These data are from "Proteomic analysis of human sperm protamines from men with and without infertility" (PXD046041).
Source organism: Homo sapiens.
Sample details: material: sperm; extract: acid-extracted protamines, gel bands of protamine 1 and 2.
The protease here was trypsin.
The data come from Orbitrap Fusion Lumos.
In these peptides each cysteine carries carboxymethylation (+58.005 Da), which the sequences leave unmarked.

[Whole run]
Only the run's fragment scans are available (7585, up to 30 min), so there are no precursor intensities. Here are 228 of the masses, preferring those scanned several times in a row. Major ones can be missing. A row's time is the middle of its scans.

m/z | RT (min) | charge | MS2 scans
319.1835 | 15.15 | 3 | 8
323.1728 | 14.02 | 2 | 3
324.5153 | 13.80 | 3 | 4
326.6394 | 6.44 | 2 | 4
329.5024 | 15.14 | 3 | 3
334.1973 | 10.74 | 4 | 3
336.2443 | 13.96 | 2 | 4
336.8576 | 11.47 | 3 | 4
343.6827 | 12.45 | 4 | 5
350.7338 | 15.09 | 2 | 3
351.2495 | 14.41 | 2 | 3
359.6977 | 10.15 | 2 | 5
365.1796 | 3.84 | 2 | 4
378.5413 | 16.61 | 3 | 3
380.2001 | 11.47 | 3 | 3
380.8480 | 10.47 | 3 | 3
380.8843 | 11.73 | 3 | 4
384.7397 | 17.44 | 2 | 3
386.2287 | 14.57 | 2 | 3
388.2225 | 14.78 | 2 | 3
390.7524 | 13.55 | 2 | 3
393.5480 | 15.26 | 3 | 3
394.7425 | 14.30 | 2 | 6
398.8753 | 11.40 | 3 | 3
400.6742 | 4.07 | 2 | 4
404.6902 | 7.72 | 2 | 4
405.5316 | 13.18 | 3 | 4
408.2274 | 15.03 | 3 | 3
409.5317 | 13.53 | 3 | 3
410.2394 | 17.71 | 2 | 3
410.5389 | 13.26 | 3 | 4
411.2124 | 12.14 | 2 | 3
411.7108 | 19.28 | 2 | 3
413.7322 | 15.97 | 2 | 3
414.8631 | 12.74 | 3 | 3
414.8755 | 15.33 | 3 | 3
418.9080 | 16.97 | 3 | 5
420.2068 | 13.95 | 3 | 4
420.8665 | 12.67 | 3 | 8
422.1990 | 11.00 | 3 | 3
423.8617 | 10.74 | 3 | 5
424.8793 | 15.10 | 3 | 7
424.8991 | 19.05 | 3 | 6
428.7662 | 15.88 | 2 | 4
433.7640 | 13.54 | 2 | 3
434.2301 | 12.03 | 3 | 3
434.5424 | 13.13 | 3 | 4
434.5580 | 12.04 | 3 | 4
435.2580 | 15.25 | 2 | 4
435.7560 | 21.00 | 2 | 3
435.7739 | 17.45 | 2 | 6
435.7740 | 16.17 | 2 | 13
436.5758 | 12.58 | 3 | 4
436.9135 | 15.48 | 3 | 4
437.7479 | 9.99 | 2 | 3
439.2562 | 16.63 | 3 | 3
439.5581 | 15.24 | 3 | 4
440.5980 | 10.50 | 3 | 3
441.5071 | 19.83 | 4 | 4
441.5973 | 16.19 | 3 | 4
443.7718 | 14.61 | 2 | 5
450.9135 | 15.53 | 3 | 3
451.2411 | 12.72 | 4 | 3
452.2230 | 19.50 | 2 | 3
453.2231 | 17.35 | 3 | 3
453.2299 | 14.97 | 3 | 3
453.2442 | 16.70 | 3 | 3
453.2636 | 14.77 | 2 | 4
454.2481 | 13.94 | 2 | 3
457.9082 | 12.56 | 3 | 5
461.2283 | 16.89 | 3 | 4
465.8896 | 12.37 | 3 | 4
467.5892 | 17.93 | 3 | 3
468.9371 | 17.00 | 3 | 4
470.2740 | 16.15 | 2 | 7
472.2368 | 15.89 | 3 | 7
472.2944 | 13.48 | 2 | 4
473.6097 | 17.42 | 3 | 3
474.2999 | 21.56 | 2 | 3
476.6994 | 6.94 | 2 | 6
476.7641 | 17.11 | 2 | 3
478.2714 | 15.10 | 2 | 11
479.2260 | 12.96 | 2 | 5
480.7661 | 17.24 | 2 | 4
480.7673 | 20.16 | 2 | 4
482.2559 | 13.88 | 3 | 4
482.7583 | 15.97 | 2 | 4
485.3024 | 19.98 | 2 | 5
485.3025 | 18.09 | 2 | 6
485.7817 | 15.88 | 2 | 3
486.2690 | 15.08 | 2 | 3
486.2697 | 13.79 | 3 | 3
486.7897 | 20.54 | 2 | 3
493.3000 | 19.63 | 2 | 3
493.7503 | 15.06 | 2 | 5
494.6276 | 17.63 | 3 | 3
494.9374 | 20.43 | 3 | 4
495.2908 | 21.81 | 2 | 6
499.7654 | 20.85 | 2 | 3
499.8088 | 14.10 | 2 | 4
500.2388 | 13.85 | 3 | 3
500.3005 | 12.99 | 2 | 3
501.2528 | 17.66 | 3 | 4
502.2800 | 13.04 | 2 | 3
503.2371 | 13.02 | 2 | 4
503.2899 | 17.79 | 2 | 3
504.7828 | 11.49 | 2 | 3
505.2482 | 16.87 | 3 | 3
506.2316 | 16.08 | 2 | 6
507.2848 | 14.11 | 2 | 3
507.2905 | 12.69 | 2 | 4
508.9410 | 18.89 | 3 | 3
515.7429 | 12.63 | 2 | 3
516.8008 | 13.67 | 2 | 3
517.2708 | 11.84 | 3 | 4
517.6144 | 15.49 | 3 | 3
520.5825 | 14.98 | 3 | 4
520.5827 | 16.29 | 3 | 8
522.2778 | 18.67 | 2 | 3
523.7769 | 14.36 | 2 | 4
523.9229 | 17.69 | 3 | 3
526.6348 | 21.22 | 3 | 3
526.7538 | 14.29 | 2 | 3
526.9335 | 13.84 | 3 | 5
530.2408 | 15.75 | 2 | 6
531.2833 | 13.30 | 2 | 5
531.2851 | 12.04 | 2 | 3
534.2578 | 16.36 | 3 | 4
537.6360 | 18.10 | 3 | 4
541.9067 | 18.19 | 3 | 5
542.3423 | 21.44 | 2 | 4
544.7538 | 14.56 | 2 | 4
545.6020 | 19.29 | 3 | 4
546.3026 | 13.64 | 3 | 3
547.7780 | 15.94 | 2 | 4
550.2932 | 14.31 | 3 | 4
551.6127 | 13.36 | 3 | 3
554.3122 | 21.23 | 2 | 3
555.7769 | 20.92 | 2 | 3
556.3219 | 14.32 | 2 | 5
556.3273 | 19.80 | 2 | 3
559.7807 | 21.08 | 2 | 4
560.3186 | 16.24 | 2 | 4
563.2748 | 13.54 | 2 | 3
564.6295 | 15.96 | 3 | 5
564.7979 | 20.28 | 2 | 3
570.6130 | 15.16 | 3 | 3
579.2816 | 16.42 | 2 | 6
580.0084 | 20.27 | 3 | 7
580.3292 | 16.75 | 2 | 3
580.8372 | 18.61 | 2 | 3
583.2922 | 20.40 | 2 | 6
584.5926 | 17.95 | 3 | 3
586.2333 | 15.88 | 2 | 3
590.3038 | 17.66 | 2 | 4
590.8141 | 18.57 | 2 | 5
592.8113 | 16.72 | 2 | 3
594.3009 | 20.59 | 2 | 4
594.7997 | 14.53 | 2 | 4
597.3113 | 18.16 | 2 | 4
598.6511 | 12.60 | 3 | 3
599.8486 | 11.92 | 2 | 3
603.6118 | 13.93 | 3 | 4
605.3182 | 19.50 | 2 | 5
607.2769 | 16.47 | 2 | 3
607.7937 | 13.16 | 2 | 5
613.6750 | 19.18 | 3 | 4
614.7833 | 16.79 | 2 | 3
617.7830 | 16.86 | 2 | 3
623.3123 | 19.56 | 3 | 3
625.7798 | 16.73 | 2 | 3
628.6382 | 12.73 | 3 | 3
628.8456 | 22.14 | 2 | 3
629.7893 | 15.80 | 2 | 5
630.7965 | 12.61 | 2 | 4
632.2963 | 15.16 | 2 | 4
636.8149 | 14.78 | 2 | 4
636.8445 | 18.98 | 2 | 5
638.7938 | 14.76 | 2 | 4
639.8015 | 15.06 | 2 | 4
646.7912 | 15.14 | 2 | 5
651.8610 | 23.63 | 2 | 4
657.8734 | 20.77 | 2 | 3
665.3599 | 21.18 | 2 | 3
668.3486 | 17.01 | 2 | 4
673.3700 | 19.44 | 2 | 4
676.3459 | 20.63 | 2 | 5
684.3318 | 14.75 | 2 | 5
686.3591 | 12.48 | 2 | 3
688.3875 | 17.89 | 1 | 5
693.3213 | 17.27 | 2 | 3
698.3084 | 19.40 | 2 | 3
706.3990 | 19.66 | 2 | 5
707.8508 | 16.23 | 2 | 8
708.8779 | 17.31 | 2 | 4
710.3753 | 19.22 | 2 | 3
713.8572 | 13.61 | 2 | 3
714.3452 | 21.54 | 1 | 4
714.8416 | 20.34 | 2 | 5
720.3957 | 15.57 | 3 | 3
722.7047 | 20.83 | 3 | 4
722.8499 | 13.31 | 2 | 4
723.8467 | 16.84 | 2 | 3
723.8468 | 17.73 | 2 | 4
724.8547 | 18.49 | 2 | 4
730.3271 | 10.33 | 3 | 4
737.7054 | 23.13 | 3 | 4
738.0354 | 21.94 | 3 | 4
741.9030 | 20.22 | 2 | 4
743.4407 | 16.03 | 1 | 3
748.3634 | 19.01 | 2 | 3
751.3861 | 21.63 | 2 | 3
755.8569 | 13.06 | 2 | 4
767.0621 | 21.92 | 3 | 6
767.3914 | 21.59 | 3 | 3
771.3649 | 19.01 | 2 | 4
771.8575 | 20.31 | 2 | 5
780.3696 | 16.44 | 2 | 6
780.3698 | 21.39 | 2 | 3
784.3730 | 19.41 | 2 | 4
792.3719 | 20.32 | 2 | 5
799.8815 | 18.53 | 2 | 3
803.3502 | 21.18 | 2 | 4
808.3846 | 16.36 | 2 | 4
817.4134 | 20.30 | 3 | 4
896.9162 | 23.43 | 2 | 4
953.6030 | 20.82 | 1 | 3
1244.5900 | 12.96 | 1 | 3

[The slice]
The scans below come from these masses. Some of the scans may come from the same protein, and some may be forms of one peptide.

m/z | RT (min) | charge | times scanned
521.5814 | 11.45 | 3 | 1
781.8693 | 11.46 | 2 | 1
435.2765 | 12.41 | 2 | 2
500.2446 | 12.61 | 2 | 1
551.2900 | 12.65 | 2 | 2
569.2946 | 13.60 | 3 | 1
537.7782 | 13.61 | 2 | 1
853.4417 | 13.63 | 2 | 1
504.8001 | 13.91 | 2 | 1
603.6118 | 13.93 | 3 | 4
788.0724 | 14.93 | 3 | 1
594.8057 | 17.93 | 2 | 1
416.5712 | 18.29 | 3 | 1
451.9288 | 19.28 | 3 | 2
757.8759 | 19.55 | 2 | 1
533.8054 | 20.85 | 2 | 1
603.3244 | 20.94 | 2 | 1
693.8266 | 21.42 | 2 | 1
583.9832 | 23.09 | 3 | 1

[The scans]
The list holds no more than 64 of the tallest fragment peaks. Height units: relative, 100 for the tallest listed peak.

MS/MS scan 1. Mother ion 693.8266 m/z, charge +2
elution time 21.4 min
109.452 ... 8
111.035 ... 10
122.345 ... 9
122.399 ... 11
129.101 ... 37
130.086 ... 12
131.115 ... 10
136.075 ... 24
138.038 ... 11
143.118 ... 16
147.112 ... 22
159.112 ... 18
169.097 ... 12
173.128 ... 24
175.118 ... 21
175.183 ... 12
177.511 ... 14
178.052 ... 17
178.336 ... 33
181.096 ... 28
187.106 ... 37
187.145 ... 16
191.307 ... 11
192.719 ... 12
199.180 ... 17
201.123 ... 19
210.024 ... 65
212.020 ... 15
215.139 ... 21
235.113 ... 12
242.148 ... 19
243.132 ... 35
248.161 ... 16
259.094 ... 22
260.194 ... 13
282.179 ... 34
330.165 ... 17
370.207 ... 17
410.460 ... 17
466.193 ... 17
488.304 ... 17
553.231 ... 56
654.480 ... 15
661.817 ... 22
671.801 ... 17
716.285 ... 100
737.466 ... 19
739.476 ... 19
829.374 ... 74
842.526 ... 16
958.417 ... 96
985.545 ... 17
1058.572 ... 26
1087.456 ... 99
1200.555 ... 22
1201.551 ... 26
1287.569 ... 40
Likeliest peptide: VSLEEIYSGCTK (confidence 0.99)
From: DnaJ homolog subfamily B member 1 (DNAJB1, P25685) (or a close relative)
Peak annotations:
147.11 → y1
248.16 → y2
466.19 → y4
553.23 → y5
716.29 → y6
829.37 → y7
958.42 → y8
1087.46 → y9
1200.56 → y10
1287.57 → y11
187.11 → b2
129.10 → y1-H2O
130.09 → y1-NH3
169.10 → b2-H2O
282.18 → b3-H2O
159.11 → a2
173.13 → SL-CO internal
201.12 → SL internal
215.14 → LE-CO internal
243.13 → LE internal
259.09 → EE internal
330.17 → SLE internal
136.08 → Y immonium
1201.55 → y10 isotope

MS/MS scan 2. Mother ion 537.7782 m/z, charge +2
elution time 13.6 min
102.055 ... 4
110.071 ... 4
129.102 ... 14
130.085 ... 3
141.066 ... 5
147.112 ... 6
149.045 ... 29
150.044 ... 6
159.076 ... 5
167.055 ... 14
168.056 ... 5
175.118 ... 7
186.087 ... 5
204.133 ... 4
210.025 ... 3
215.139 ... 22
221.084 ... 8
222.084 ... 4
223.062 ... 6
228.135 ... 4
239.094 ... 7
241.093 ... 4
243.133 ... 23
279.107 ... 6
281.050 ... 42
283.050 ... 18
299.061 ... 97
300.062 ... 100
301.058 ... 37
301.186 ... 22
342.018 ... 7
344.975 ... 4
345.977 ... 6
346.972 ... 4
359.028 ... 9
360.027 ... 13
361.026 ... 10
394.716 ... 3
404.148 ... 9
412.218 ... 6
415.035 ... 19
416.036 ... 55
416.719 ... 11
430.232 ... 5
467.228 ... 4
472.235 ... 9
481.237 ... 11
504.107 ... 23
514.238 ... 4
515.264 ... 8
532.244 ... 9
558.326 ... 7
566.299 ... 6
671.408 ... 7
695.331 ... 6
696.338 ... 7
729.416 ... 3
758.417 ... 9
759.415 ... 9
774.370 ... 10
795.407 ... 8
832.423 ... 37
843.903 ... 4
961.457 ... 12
Likeliest peptide: LECLKEPGK (confidence 0.99)
From: Calcium-binding tyrosine phosphorylation-regulated protein (CABYR, O75952)
Peak annotations:
147.11 → y1
204.13 → y2
301.19 → y3
430.23 → y4
558.33 → y5
671.41 → y6
832.42 → y7
416.72 → y7 2+
961.46 → y8
481.24 → y8 2+
243.13 → b2
404.15 → b3
774.37 → b6
129.10 → y1-H2O
130.09 → y1-NH3
412.22 → y4-H2O
472.24 → y8-H2O 2+
215.14 → a2
532.24 → ECLK internal
102.06 → E immonium

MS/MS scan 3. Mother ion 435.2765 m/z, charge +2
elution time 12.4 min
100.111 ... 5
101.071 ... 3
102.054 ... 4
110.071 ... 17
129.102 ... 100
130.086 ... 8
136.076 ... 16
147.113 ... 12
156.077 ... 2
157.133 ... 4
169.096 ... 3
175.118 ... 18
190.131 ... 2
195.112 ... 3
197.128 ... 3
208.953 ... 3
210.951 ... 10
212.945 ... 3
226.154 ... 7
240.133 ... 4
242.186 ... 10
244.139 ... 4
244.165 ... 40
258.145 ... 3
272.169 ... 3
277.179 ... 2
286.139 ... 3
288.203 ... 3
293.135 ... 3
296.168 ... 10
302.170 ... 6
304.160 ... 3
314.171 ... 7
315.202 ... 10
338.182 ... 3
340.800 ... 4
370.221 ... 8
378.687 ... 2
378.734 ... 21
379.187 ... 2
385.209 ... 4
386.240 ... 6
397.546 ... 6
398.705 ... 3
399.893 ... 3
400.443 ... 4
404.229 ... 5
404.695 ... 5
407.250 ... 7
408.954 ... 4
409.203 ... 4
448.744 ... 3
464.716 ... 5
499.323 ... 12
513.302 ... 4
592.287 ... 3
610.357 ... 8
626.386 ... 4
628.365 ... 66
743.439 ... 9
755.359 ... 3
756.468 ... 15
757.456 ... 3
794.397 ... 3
Likeliest peptide: LKELAAPK (confidence 0.99)
From: Sperm microtubule associated protein 2 (SPMAP2, Q9P2T0)
Peak annotations:
147.11 → y1
244.17 → y2
315.20 → y3
386.24 → y4
499.32 → y5
628.37 → y6
378.73 → y7 2+
242.19 → b2
626.39 → b6
129.10 → y1-H2O
130.09 → y1-NH3
226.15 → y2-H2O
610.36 → y6-H2O
370.22 → y7-NH3 2+
240.13 → AAP internal
314.17 → ELA internal
385.21 → ELAA internal
102.05 → E immonium

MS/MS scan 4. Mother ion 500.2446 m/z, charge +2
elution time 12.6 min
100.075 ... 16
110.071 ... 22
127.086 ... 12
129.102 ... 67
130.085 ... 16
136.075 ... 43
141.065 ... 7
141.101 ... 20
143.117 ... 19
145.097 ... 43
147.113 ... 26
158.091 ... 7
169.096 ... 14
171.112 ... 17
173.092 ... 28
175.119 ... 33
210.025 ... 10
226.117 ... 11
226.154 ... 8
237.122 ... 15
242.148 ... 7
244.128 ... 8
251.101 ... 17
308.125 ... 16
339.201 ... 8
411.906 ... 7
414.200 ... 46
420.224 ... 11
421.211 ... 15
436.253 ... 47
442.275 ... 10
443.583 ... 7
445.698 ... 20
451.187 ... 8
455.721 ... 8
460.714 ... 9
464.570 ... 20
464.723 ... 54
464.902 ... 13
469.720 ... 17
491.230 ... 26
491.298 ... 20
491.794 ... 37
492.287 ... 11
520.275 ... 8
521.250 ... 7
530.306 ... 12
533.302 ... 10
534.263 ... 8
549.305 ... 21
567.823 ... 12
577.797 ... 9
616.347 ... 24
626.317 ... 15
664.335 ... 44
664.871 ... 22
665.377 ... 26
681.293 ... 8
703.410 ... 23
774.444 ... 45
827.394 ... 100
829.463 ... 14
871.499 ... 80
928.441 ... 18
Likeliest peptide: ATYDKLCK (confidence 0.99)
From: Small ribosomal subunit protein eS25 (RPS25, P62851)
Peak annotations:
147.11 → y1
308.13 → y2
421.21 → y3
549.31 → y4
664.34 → y5
827.39 → y6
414.20 → y6 2+
928.44 → y7
464.72 → y7 2+
173.09 → b2
129.10 → y1-H2O
130.09 → y1-NH3
455.72 → y7-H2O 2+
145.10 → a2
520.28 → YDKL internal
136.08 → Y immonium
Likely interfering peptide: KPAGLISASR (2+), giving y1 175.12, b2 226.15, y5 533.30, y7 703.41, y8 774.44, y9 871.50

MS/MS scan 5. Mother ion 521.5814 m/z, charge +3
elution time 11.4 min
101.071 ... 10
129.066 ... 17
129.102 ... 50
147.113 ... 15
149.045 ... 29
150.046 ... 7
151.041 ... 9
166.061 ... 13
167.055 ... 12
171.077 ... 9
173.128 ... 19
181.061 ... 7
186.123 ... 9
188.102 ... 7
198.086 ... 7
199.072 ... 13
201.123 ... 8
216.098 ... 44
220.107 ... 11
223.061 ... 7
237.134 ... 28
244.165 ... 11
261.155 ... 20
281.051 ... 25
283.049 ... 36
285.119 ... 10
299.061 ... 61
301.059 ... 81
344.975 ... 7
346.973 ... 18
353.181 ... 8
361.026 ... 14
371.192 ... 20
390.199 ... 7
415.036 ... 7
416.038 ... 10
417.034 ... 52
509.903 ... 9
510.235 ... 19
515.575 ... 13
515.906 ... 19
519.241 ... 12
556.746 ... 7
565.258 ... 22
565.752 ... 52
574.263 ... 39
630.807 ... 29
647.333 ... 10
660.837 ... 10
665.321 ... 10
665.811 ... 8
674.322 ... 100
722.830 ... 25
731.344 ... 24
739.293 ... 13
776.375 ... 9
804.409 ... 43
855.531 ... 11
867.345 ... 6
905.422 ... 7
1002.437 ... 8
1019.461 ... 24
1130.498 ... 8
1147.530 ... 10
Likeliest peptide: TNSLQNEEKEENK (confidence 0.99)
From: Sperm surface protein Sp17 (SPA17, Q15506)
Peak annotations:
147.11 → y1
261.16 → y2
390.20 → y3
519.24 → y4
647.33 → y5
776.38 → y6
905.42 → y7
1019.46 → y8
510.24 → y8 2+
1147.53 → y9
574.26 → y9 2+
630.81 → y10 2+
674.32 → y11 2+
731.34 → y12 2+
216.10 → b2
129.10 → y1-H2O
1002.44 → y8-NH3
1130.50 → y9-NH3
565.26 → y9-H2O 2+
565.75 → y9-NH3 2+
665.32 → y11-H2O 2+
665.81 → y11-NH3 2+
722.83 → y12-NH3 2+
198.09 → b2-H2O
199.07 → b2-NH3
285.12 → b3-H2O
188.10 → a2
515.58 → p-H2O 3+
515.91 → p-NH3 3+
173.13 → SL-CO internal
201.12 → SL internal
101.07 → Q immonium

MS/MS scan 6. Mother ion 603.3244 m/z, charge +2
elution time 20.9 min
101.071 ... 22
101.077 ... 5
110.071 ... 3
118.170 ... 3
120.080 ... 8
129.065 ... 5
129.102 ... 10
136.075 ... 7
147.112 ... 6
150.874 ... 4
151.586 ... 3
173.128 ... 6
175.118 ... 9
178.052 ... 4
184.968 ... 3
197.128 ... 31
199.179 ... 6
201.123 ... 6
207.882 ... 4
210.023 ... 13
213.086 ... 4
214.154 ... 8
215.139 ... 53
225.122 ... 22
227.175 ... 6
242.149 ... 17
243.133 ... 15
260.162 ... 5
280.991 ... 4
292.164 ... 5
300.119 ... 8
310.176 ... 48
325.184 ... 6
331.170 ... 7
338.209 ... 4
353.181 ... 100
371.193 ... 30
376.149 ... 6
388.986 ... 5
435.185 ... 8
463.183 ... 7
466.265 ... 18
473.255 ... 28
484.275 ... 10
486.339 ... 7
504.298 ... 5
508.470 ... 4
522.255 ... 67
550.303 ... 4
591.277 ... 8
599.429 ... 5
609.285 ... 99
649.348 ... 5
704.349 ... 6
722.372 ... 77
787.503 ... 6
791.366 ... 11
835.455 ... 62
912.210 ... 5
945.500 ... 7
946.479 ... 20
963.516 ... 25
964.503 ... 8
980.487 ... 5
Likeliest peptide: ELQLLSPDYK (confidence 0.99)
From: Uncharacterized protein C10orf120 (C10orf120, Q5SQS8)
Peak annotations:
147.11 → y1
310.18 → y2
522.26 → y4
609.29 → y5
722.37 → y6
835.46 → y7
963.52 → y8
243.13 → b2
371.19 → b3
484.28 → b4
129.10 → y1-H2O
292.16 → y2-H2O
591.28 → y5-H2O
945.50 → y8-H2O
946.48 → y8-NH3
473.26 → y8-H2O 2+
225.12 → b2-H2O
353.18 → b3-H2O
466.27 → b4-H2O
215.14 → a2
173.13 → LS-CO internal
199.18 → LL-CO internal
201.12 → LS internal
213.09 → PD internal
214.15 → LQ-CO internal
227.18 → LL internal
242.15 → LQ internal
300.12 → SPD internal
376.15 → PDY internal
463.18 → SPDY internal
101.07 → Q immonium
136.08 → Y immonium

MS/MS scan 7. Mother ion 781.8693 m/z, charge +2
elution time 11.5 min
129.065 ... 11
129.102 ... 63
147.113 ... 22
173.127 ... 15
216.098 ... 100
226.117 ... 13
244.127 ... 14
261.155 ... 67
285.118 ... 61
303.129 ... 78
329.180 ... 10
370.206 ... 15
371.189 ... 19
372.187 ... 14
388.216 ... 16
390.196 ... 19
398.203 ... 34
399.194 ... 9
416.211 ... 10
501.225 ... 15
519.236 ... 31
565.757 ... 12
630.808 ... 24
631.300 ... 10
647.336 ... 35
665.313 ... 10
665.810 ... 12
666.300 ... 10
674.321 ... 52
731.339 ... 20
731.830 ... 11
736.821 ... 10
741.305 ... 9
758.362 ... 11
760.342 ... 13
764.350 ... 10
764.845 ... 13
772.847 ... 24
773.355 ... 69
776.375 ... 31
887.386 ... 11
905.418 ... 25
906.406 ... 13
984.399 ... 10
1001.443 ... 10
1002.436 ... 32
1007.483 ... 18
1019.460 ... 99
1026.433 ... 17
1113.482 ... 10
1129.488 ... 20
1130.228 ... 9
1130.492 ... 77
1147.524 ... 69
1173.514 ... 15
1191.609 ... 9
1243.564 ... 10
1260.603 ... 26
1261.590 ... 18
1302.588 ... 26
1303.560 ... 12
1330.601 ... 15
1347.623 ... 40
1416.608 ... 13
Same neutral mass as scan 5, at another charge and at about the same time. Shared peaks include that scan's y5, y6, y7, y8, y9, y10 2+, y11 2+ and y12 2+.
Likeliest peptide: TNSLQNEEKEENK (confidence 0.99)
From: Sperm surface protein Sp17 (SPA17, Q15506)
Peak annotations:
147.11 → y1
261.16 → y2
390.20 → y3
519.24 → y4
647.34 → y5
776.38 → y6
905.42 → y7
1019.46 → y8
1147.52 → y9
1260.60 → y10
630.81 → y10 2+
1347.62 → y11
674.32 → y11 2+
731.34 → y12 2+
216.10 → b2
303.13 → b3
416.21 → b4
1302.59 → b11
1416.61 → b12
129.10 → y1-H2O
244.13 → y2-NH3
372.19 → y3-H2O
501.23 → y4-H2O
758.36 → y6-H2O
1001.44 → y8-H2O
1002.44 → y8-NH3
1130.49 → y9-NH3
565.76 → y9-NH3 2+
1243.56 → y10-NH3
1330.60 → y11-NH3
665.31 → y11-H2O 2+
665.81 → y11-NH3 2+
285.12 → b3-H2O
398.20 → b4-H2O
399.19 → b4-NH3
388.22 → a4
773.36 → p-NH3 2+
329.18 → SLQ internal

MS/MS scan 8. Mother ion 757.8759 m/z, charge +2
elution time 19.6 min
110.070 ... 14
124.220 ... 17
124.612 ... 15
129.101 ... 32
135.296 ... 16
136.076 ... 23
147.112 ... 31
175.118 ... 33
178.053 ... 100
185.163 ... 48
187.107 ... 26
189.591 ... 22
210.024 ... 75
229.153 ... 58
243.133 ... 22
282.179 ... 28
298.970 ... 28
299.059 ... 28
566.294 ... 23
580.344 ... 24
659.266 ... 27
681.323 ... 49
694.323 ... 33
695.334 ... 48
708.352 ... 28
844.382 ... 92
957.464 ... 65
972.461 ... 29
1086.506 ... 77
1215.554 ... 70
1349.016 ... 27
Relative to scan 1, the neutral mass is about 128.10 Da heavier. Recurring here: scan 1's b2 and y1. Shifted by that mass: scan 1's y5 to 681.32 (y6 here), y6 to 844.38 (y7 here), y7 to 957.46 (y8 here), y8 to 1086.51 (y9 here), y9 to 1215.55 (y10 here).
Likeliest peptide: VSLEEIYSGCTKK (confidence 0.99)
From: DnaJ homolog subfamily B member 1 (DNAJB1, P25685)
Peak annotations:
147.11 → y1
681.32 → y6
844.38 → y7
957.46 → y8
1086.51 → y9
1215.55 → y10
187.11 → b2
129.10 → y1-H2O
282.18 → b3-H2O
243.13 → LE internal
136.08 → Y immonium

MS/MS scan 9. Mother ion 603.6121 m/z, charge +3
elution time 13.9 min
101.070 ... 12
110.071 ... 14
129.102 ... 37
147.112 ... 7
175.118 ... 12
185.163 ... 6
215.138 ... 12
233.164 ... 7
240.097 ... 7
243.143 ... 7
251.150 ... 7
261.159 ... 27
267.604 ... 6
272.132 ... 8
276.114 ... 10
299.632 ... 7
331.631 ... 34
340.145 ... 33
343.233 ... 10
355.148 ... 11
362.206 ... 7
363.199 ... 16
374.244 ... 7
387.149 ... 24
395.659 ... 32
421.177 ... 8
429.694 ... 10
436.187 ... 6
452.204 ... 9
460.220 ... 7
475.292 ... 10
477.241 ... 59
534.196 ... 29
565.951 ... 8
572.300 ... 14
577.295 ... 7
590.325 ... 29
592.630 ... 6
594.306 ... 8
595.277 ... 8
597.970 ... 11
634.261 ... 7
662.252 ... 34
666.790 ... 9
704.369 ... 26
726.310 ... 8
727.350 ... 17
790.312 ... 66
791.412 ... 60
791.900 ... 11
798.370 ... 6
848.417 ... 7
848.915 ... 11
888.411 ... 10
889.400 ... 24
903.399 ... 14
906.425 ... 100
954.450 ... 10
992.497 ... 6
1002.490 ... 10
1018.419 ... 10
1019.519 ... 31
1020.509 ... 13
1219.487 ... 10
Likeliest peptide: DRDM(ox)QQLDSNLNSTR (confidence 0.99)
From: Mitochondria-eating protein (SPATA18, Q8TC71)
Peak annotations:
175.12 → y1
363.20 → y3
477.24 → y4
590.33 → y5
704.37 → y6
791.41 → y7
906.43 → y8
1019.52 → y9
272.13 → b2
534.20 → b4
267.60 → b4 2+
662.25 → b5
331.63 → b5 2+
790.31 → b6
395.66 → b6 2+
903.40 → b7
452.20 → b7 2+
1018.42 → b8
1219.49 → b10
666.79 → b11 2+
460.22 → y4-NH3
888.41 → y8-H2O
889.40 → y8-NH3
1002.49 → y9-NH3
726.31 → b6-CH4SO
387.15 → b6-NH3 2+
634.26 → a5
101.07 → Q immonium

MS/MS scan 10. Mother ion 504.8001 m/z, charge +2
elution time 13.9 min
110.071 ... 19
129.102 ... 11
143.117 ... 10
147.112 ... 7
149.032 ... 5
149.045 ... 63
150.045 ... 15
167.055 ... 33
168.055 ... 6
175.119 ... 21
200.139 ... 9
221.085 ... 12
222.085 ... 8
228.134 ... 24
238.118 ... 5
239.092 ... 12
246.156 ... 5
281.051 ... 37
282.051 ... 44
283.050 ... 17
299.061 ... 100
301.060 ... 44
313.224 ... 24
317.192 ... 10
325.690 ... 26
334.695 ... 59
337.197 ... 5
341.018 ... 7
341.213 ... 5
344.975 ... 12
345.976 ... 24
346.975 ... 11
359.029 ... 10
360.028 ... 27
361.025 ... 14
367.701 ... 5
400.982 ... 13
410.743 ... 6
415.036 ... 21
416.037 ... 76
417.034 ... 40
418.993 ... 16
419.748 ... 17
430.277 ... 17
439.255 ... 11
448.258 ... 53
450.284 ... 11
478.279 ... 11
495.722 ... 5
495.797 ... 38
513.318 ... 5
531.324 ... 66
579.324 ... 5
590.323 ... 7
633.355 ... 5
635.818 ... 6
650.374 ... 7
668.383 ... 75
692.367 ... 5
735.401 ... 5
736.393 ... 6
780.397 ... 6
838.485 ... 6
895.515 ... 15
Likeliest peptide: LGGIHTIAAR (confidence 0.99)
From: Uncharacterized protein C10orf120 (C10orf120, Q5SQS8)
Peak annotations:
175.12 → y1
246.16 → y2
317.19 → y3
430.28 → y4
531.32 → y5
668.38 → y6
334.70 → y6 2+
838.49 → y8
419.75 → y8 2+
895.52 → y9
448.26 → y9 2+
228.13 → b3
478.28 → b5
579.32 → b6
513.32 → y5-H2O
650.37 → y6-H2O
325.69 → y6-H2O 2+
410.74 → y8-H2O 2+
439.26 → y9-H2O 2+
143.12 → a2
200.14 → a3
450.28 → a5
495.80 → p-H2O 2+
110.07 → H immonium

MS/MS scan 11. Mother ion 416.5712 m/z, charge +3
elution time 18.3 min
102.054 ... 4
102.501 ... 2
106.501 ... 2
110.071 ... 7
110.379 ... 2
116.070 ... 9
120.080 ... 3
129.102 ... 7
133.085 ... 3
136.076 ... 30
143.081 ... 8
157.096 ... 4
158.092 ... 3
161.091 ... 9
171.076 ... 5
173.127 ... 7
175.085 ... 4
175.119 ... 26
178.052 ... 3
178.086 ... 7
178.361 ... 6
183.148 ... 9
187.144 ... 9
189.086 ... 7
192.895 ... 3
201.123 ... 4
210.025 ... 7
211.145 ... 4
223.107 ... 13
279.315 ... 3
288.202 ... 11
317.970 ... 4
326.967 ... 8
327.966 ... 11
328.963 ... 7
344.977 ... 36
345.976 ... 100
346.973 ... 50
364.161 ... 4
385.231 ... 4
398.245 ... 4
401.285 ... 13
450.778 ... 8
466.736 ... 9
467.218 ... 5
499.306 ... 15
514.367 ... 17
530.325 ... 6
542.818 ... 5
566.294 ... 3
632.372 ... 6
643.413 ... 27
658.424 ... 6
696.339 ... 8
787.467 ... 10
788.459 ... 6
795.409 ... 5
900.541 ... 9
Likeliest peptide: YSPLEKEILR (confidence 0.99)
From: Uncharacterized protein C10orf120 (C10orf120, Q5SQS8)
Peak annotations:
175.12 → y1
288.20 → y2
401.29 → y3
530.33 → y4
658.42 → y5
787.47 → y6
900.54 → y7
450.78 → y7 2+
499.31 → y8 2+
542.82 → y9 2+
158.09 → y1-NH3
385.23 → y6-H2O 2+
223.11 → a2
102.05 → E immonium
136.08 → Y immonium

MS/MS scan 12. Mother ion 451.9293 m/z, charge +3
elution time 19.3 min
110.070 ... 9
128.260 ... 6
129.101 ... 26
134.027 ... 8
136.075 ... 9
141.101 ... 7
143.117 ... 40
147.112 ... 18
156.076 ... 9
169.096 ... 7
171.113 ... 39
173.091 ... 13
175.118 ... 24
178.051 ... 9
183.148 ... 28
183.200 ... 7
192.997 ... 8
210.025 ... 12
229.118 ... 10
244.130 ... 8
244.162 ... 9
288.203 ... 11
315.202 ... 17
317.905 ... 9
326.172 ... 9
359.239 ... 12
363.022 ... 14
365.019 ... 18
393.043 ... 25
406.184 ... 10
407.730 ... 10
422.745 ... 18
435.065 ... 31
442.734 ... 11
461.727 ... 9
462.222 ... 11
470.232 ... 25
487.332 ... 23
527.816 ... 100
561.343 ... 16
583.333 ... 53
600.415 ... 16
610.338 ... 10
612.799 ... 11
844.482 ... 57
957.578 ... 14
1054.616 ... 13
Likeliest peptide: VAEPIDELKLAR (confidence 0.99)
From: Spermatogenesis-associated protein 17 (SPATA17, Q96L03)
Peak annotations:
175.12 → y1
359.24 → y3
487.33 → y4
600.42 → y5
844.48 → y7
422.75 → y7 2+
957.58 → y8
1054.62 → y9
527.82 → y9 2+
171.11 → b2
583.33 → y10-H2O 2+
143.12 → a2
229.12 → ID internal
326.17 → PID internal

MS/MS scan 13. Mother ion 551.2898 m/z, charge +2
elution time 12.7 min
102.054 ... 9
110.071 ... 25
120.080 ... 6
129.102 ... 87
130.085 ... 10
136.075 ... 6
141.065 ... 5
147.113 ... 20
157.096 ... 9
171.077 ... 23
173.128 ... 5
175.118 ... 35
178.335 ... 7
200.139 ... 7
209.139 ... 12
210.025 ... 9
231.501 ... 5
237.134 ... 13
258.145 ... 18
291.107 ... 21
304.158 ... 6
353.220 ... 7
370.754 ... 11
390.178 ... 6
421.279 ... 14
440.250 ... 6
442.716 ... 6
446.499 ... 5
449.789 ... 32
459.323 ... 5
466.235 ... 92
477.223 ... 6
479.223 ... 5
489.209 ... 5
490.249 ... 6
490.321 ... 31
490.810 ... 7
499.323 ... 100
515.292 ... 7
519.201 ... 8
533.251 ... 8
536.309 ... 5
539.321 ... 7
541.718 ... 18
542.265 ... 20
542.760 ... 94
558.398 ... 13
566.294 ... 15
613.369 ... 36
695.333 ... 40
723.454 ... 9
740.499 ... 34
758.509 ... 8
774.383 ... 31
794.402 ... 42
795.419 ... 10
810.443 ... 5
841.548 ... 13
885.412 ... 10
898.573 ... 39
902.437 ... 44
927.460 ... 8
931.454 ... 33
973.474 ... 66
Likeliest peptide: KAQCPIVER (confidence 0.99)
From: Small ribosomal subunit protein uS7 (RPS5, P46782)
Peak annotations:
175.12 → y1
304.16 → y2
613.37 → y5
774.38 → y6
902.44 → y7
973.47 → y8
200.14 → b2
489.21 → b4
927.46 → b8
885.41 → y7-NH3
442.72 → y7-H2O 2+
102.05 → E immonium

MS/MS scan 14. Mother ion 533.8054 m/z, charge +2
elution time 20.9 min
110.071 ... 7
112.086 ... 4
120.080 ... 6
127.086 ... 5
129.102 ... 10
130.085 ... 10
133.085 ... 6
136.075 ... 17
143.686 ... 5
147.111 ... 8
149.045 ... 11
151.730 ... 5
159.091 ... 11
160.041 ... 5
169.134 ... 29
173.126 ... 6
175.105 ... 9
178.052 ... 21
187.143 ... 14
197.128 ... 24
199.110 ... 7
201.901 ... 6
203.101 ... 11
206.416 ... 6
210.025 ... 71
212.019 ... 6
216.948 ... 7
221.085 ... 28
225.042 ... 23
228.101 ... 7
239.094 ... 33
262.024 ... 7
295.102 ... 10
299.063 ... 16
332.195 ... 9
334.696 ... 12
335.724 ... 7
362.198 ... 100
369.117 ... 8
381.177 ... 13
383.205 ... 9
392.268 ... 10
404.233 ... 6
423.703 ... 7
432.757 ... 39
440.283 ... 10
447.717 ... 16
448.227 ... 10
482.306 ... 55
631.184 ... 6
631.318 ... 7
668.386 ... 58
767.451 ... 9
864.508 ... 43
Likeliest peptide: TTPVWPIPR (confidence 0.95)
From: Sperm microtubule associated protein 2 (SPMAP2, Q9P2T0)
Peak annotations:
482.31 → y4
668.39 → y5
334.70 → y5 2+
767.45 → y6
864.51 → y7
432.76 → y7 2+
203.10 → b2
175.11 → a2
383.21 → PVW internal
112.09 → R-NH3 immonium
159.09 → W immonium

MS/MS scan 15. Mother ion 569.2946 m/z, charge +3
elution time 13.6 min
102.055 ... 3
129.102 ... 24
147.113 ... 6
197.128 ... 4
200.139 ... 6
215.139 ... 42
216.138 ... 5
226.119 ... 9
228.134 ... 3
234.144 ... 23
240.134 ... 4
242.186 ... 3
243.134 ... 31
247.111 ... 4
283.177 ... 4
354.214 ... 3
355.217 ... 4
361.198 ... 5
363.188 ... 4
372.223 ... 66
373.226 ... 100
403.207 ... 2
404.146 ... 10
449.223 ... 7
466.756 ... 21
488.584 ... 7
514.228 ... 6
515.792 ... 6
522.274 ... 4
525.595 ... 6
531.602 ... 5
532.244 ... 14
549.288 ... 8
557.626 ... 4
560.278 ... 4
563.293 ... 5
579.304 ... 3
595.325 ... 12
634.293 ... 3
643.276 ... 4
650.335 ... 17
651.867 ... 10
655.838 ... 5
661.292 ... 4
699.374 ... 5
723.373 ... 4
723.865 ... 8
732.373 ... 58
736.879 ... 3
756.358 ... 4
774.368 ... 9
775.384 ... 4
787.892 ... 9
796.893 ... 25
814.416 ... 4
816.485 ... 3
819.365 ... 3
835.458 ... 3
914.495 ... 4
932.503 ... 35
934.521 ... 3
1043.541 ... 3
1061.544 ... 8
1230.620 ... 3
Relative to scan 2, this peptide measures about 631.32 Da heavier. The peaks in common include that scan's b2, b3, b6 and y1. Moved by the same mass, divided by the ion's charge: that scan's y2 to 835.46 (y8 here), y3 to 932.50 (y9 here), y4 to 1061.54 (y10 here), y7 2+ to 732.37 (y13 2+ here), y8 2+ to 796.89 (y14 2+ here).
Likeliest peptide: LECLKEPGKTSVESK (confidence 0.99)
From: Calcium-binding tyrosine phosphorylation-regulated protein (CABYR, O75952)
Peak annotations:
147.11 → y1
234.14 → y2
363.19 → y3
549.29 → y5
650.34 → y6
835.46 → y8
932.50 → y9
466.76 → y9 2+
1061.54 → y10
595.33 → y11 2+
651.87 → y12 2+
732.37 → y13 2+
488.58 → y13 3+
796.89 → y14 2+
531.60 → y14 3+
243.13 → b2
404.15 → b3
774.37 → b6
129.10 → y1-H2O
914.50 → y9-H2O
1043.54 → y10-H2O
522.27 → y10-H2O 2+
723.37 → y13-H2O 2+
723.87 → y13-NH3 2+
787.89 → y14-H2O 2+
756.36 → b6-H2O
215.14 → a2
563.29 → p-H2O 3+
242.19 → LK internal
283.18 → PGK internal
532.24 → ECLK internal
102.06 → E immonium

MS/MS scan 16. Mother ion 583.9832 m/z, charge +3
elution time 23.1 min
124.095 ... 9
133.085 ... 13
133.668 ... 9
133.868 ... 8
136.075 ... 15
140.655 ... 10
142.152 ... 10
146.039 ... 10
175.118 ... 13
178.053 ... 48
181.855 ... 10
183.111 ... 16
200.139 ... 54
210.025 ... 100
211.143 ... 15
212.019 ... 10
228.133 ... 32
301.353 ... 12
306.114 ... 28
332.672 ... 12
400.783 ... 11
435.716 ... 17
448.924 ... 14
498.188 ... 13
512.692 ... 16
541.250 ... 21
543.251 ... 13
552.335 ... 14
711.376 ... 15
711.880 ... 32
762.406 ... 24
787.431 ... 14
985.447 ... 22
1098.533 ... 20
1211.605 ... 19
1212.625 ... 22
Likeliest peptide: NITPLLLDMVVHNDR (confidence 0.99)
From: Histone H2A-Bbd type 2/3 (H2AB2, P0C5Z0) (or a close relative)
Peak annotations:
175.12 → y1
541.25 → y4
435.72 → y7 2+
985.45 → y8
1098.53 → y9
1211.61 → y10
711.38 → y12 2+
228.13 → b2
200.14 → a2
552.34 → PLLLD internal

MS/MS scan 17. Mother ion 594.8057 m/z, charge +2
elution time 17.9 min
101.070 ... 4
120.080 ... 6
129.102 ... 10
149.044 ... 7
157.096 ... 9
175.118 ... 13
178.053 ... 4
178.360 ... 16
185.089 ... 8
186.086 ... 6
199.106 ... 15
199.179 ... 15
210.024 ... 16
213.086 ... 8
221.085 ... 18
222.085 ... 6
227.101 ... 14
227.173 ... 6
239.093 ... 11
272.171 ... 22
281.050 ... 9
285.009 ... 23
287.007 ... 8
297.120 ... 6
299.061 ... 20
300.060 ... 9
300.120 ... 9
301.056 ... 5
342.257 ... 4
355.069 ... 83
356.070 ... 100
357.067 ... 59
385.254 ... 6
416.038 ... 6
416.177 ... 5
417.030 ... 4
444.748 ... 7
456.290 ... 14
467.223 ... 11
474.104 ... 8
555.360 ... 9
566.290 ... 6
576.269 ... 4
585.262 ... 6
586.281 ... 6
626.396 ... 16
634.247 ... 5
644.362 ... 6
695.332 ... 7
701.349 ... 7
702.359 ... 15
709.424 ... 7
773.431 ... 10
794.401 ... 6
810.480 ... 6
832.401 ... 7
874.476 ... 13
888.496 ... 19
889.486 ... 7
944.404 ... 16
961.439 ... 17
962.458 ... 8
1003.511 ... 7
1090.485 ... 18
Likeliest peptide: (ac)-GSQTM(ox)AVALPR (confidence 0.90)
From: RIB43A-like with coiled-coils protein 2 (RIBC2, Q9H4K1)
Peak annotations:
175.12 → y1
272.17 → y2
385.25 → y3
456.29 → y4
555.36 → y5
626.40 → y6
773.43 → y7
874.48 → y8
416.18 → b4
634.25 → b6
810.48 → y8-CH4SO
297.12 → b3-H2O
101.07 → Q immonium

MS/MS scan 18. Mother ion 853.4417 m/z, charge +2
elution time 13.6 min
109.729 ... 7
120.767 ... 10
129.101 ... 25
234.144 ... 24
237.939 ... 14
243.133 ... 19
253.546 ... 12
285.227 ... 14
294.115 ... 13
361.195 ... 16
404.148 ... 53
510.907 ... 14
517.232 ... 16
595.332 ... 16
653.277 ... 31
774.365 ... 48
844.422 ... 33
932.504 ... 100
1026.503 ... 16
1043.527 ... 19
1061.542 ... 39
The same neutral mass as scan 15, in a different charge state and at about the same time. Shared peaks include that scan's b2, b3, b6, y2, y9, y10 and y11 2+.
Likeliest peptide: LECLKEPGKTSVESK (confidence 0.90)
From: Calcium-binding tyrosine phosphorylation-regulated protein (CABYR, O75952)
Peak annotations:
234.14 → y2
932.50 → y9
1061.54 → y10
595.33 → y11 2+
243.13 → b2
404.15 → b3
517.23 → b4
774.37 → b6
129.10 → y1-H2O
1043.53 → y10-H2O
844.42 → p-H2O 2+

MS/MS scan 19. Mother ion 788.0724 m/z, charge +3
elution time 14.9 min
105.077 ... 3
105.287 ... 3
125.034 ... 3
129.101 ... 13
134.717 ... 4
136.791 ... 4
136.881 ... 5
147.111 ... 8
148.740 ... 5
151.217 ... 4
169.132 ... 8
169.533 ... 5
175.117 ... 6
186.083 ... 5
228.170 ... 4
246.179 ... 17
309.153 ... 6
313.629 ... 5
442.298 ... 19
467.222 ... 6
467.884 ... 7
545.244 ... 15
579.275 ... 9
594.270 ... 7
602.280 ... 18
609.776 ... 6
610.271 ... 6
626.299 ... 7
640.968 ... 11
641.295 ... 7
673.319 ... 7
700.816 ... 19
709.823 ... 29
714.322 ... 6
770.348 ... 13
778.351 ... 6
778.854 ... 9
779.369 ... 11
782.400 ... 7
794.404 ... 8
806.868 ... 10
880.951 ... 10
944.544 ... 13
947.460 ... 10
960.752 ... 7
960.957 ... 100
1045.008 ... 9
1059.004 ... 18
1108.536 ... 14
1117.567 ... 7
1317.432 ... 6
Likeliest peptide: AGTRTDSREDEISPPPPNPVVK (confidence 0.90)
From: cAMP-dependent protein kinase type I-alpha regulatory subunit (PRKAR1A, P10644)
Peak annotations:
147.11 → y1
246.18 → y2
442.30 → y4
944.54 → y9
880.95 → y16 2+
1117.57 → y20 2+
602.28 → b6
545.24 → b10 2+
609.78 → b11 2+
709.82 → b13 2+
806.87 → b15 2+
960.96 → b18 2+
1059.00 → b20 2+
1108.54 → b21 2+
129.10 → y1-H2O
228.17 → y2-H2O
700.82 → b13-H2O 2+
782.40 → p-NH3 3+
309.15 → PPN internal

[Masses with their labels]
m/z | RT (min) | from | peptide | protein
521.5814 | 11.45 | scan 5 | TNSLQNEEKEENK | SPA17
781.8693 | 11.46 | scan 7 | TNSLQNEEKEENK | SPA17
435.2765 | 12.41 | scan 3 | LKELAAPK | SPMAP2
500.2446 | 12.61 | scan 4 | ATYDKLCK | RPS25
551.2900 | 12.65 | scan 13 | KAQCPIVER | RPS5
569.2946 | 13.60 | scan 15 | LECLKEPGKTSVESK | CABYR
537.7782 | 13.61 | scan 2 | LECLKEPGK | CABYR
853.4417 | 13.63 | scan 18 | LECLKEPGKTSVESK | CABYR
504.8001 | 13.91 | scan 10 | LGGIHTIAAR | C10orf120
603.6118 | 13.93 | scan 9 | DRDM(ox)QQLDSNLNSTR | SPATA18
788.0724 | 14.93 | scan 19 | AGTRTDSREDEISPPPPNPVVK | PRKAR1A
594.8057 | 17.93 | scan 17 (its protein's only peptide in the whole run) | (ac)-GSQTM(ox)AVALPR | RIBC2 (rests on one peptide)
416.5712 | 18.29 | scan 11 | YSPLEKEILR | C10orf120
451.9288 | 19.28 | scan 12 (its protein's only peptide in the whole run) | VAEPIDELKLAR | SPATA17 (rests on one peptide)
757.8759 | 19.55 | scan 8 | VSLEEIYSGCTKK | DNAJB1
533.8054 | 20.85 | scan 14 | TTPVWPIPR | SPMAP2
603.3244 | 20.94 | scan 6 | ELQLLSPDYK | C10orf120
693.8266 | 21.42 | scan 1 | VSLEEIYSGCTK | DNAJB1 (or a close relative)
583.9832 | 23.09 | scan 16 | NITPLLLDMVVHNDR | H2AB2 (or a close relative)

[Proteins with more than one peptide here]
- Scans 1 and 8: 2 peptides of DnaJ homolog subfamily B member 1 (DNAJB1, P25685). These scans cover residues 170-182 of its 340 residues. 1 of the peptides could also come from a close relative.
- Scans 2, 15 and 18: 2 peptides of Calcium-binding tyrosine phosphorylation-regulated protein (CABYR, O75952). These scans cover residues 80-94 of its 493 residues.
- Scans 3 and 14: 2 peptides of Sperm microtubule associated protein 2 (SPMAP2, Q9P2T0). These scans cover residues 213-221 and 232-239 of its 379 residues.
- Scans 6, 10 and 11: 3 peptides of Uncharacterized protein C10orf120 (C10orf120, Q5SQS8). These scans cover residues 76-95 and 111-120 of its 335 residues.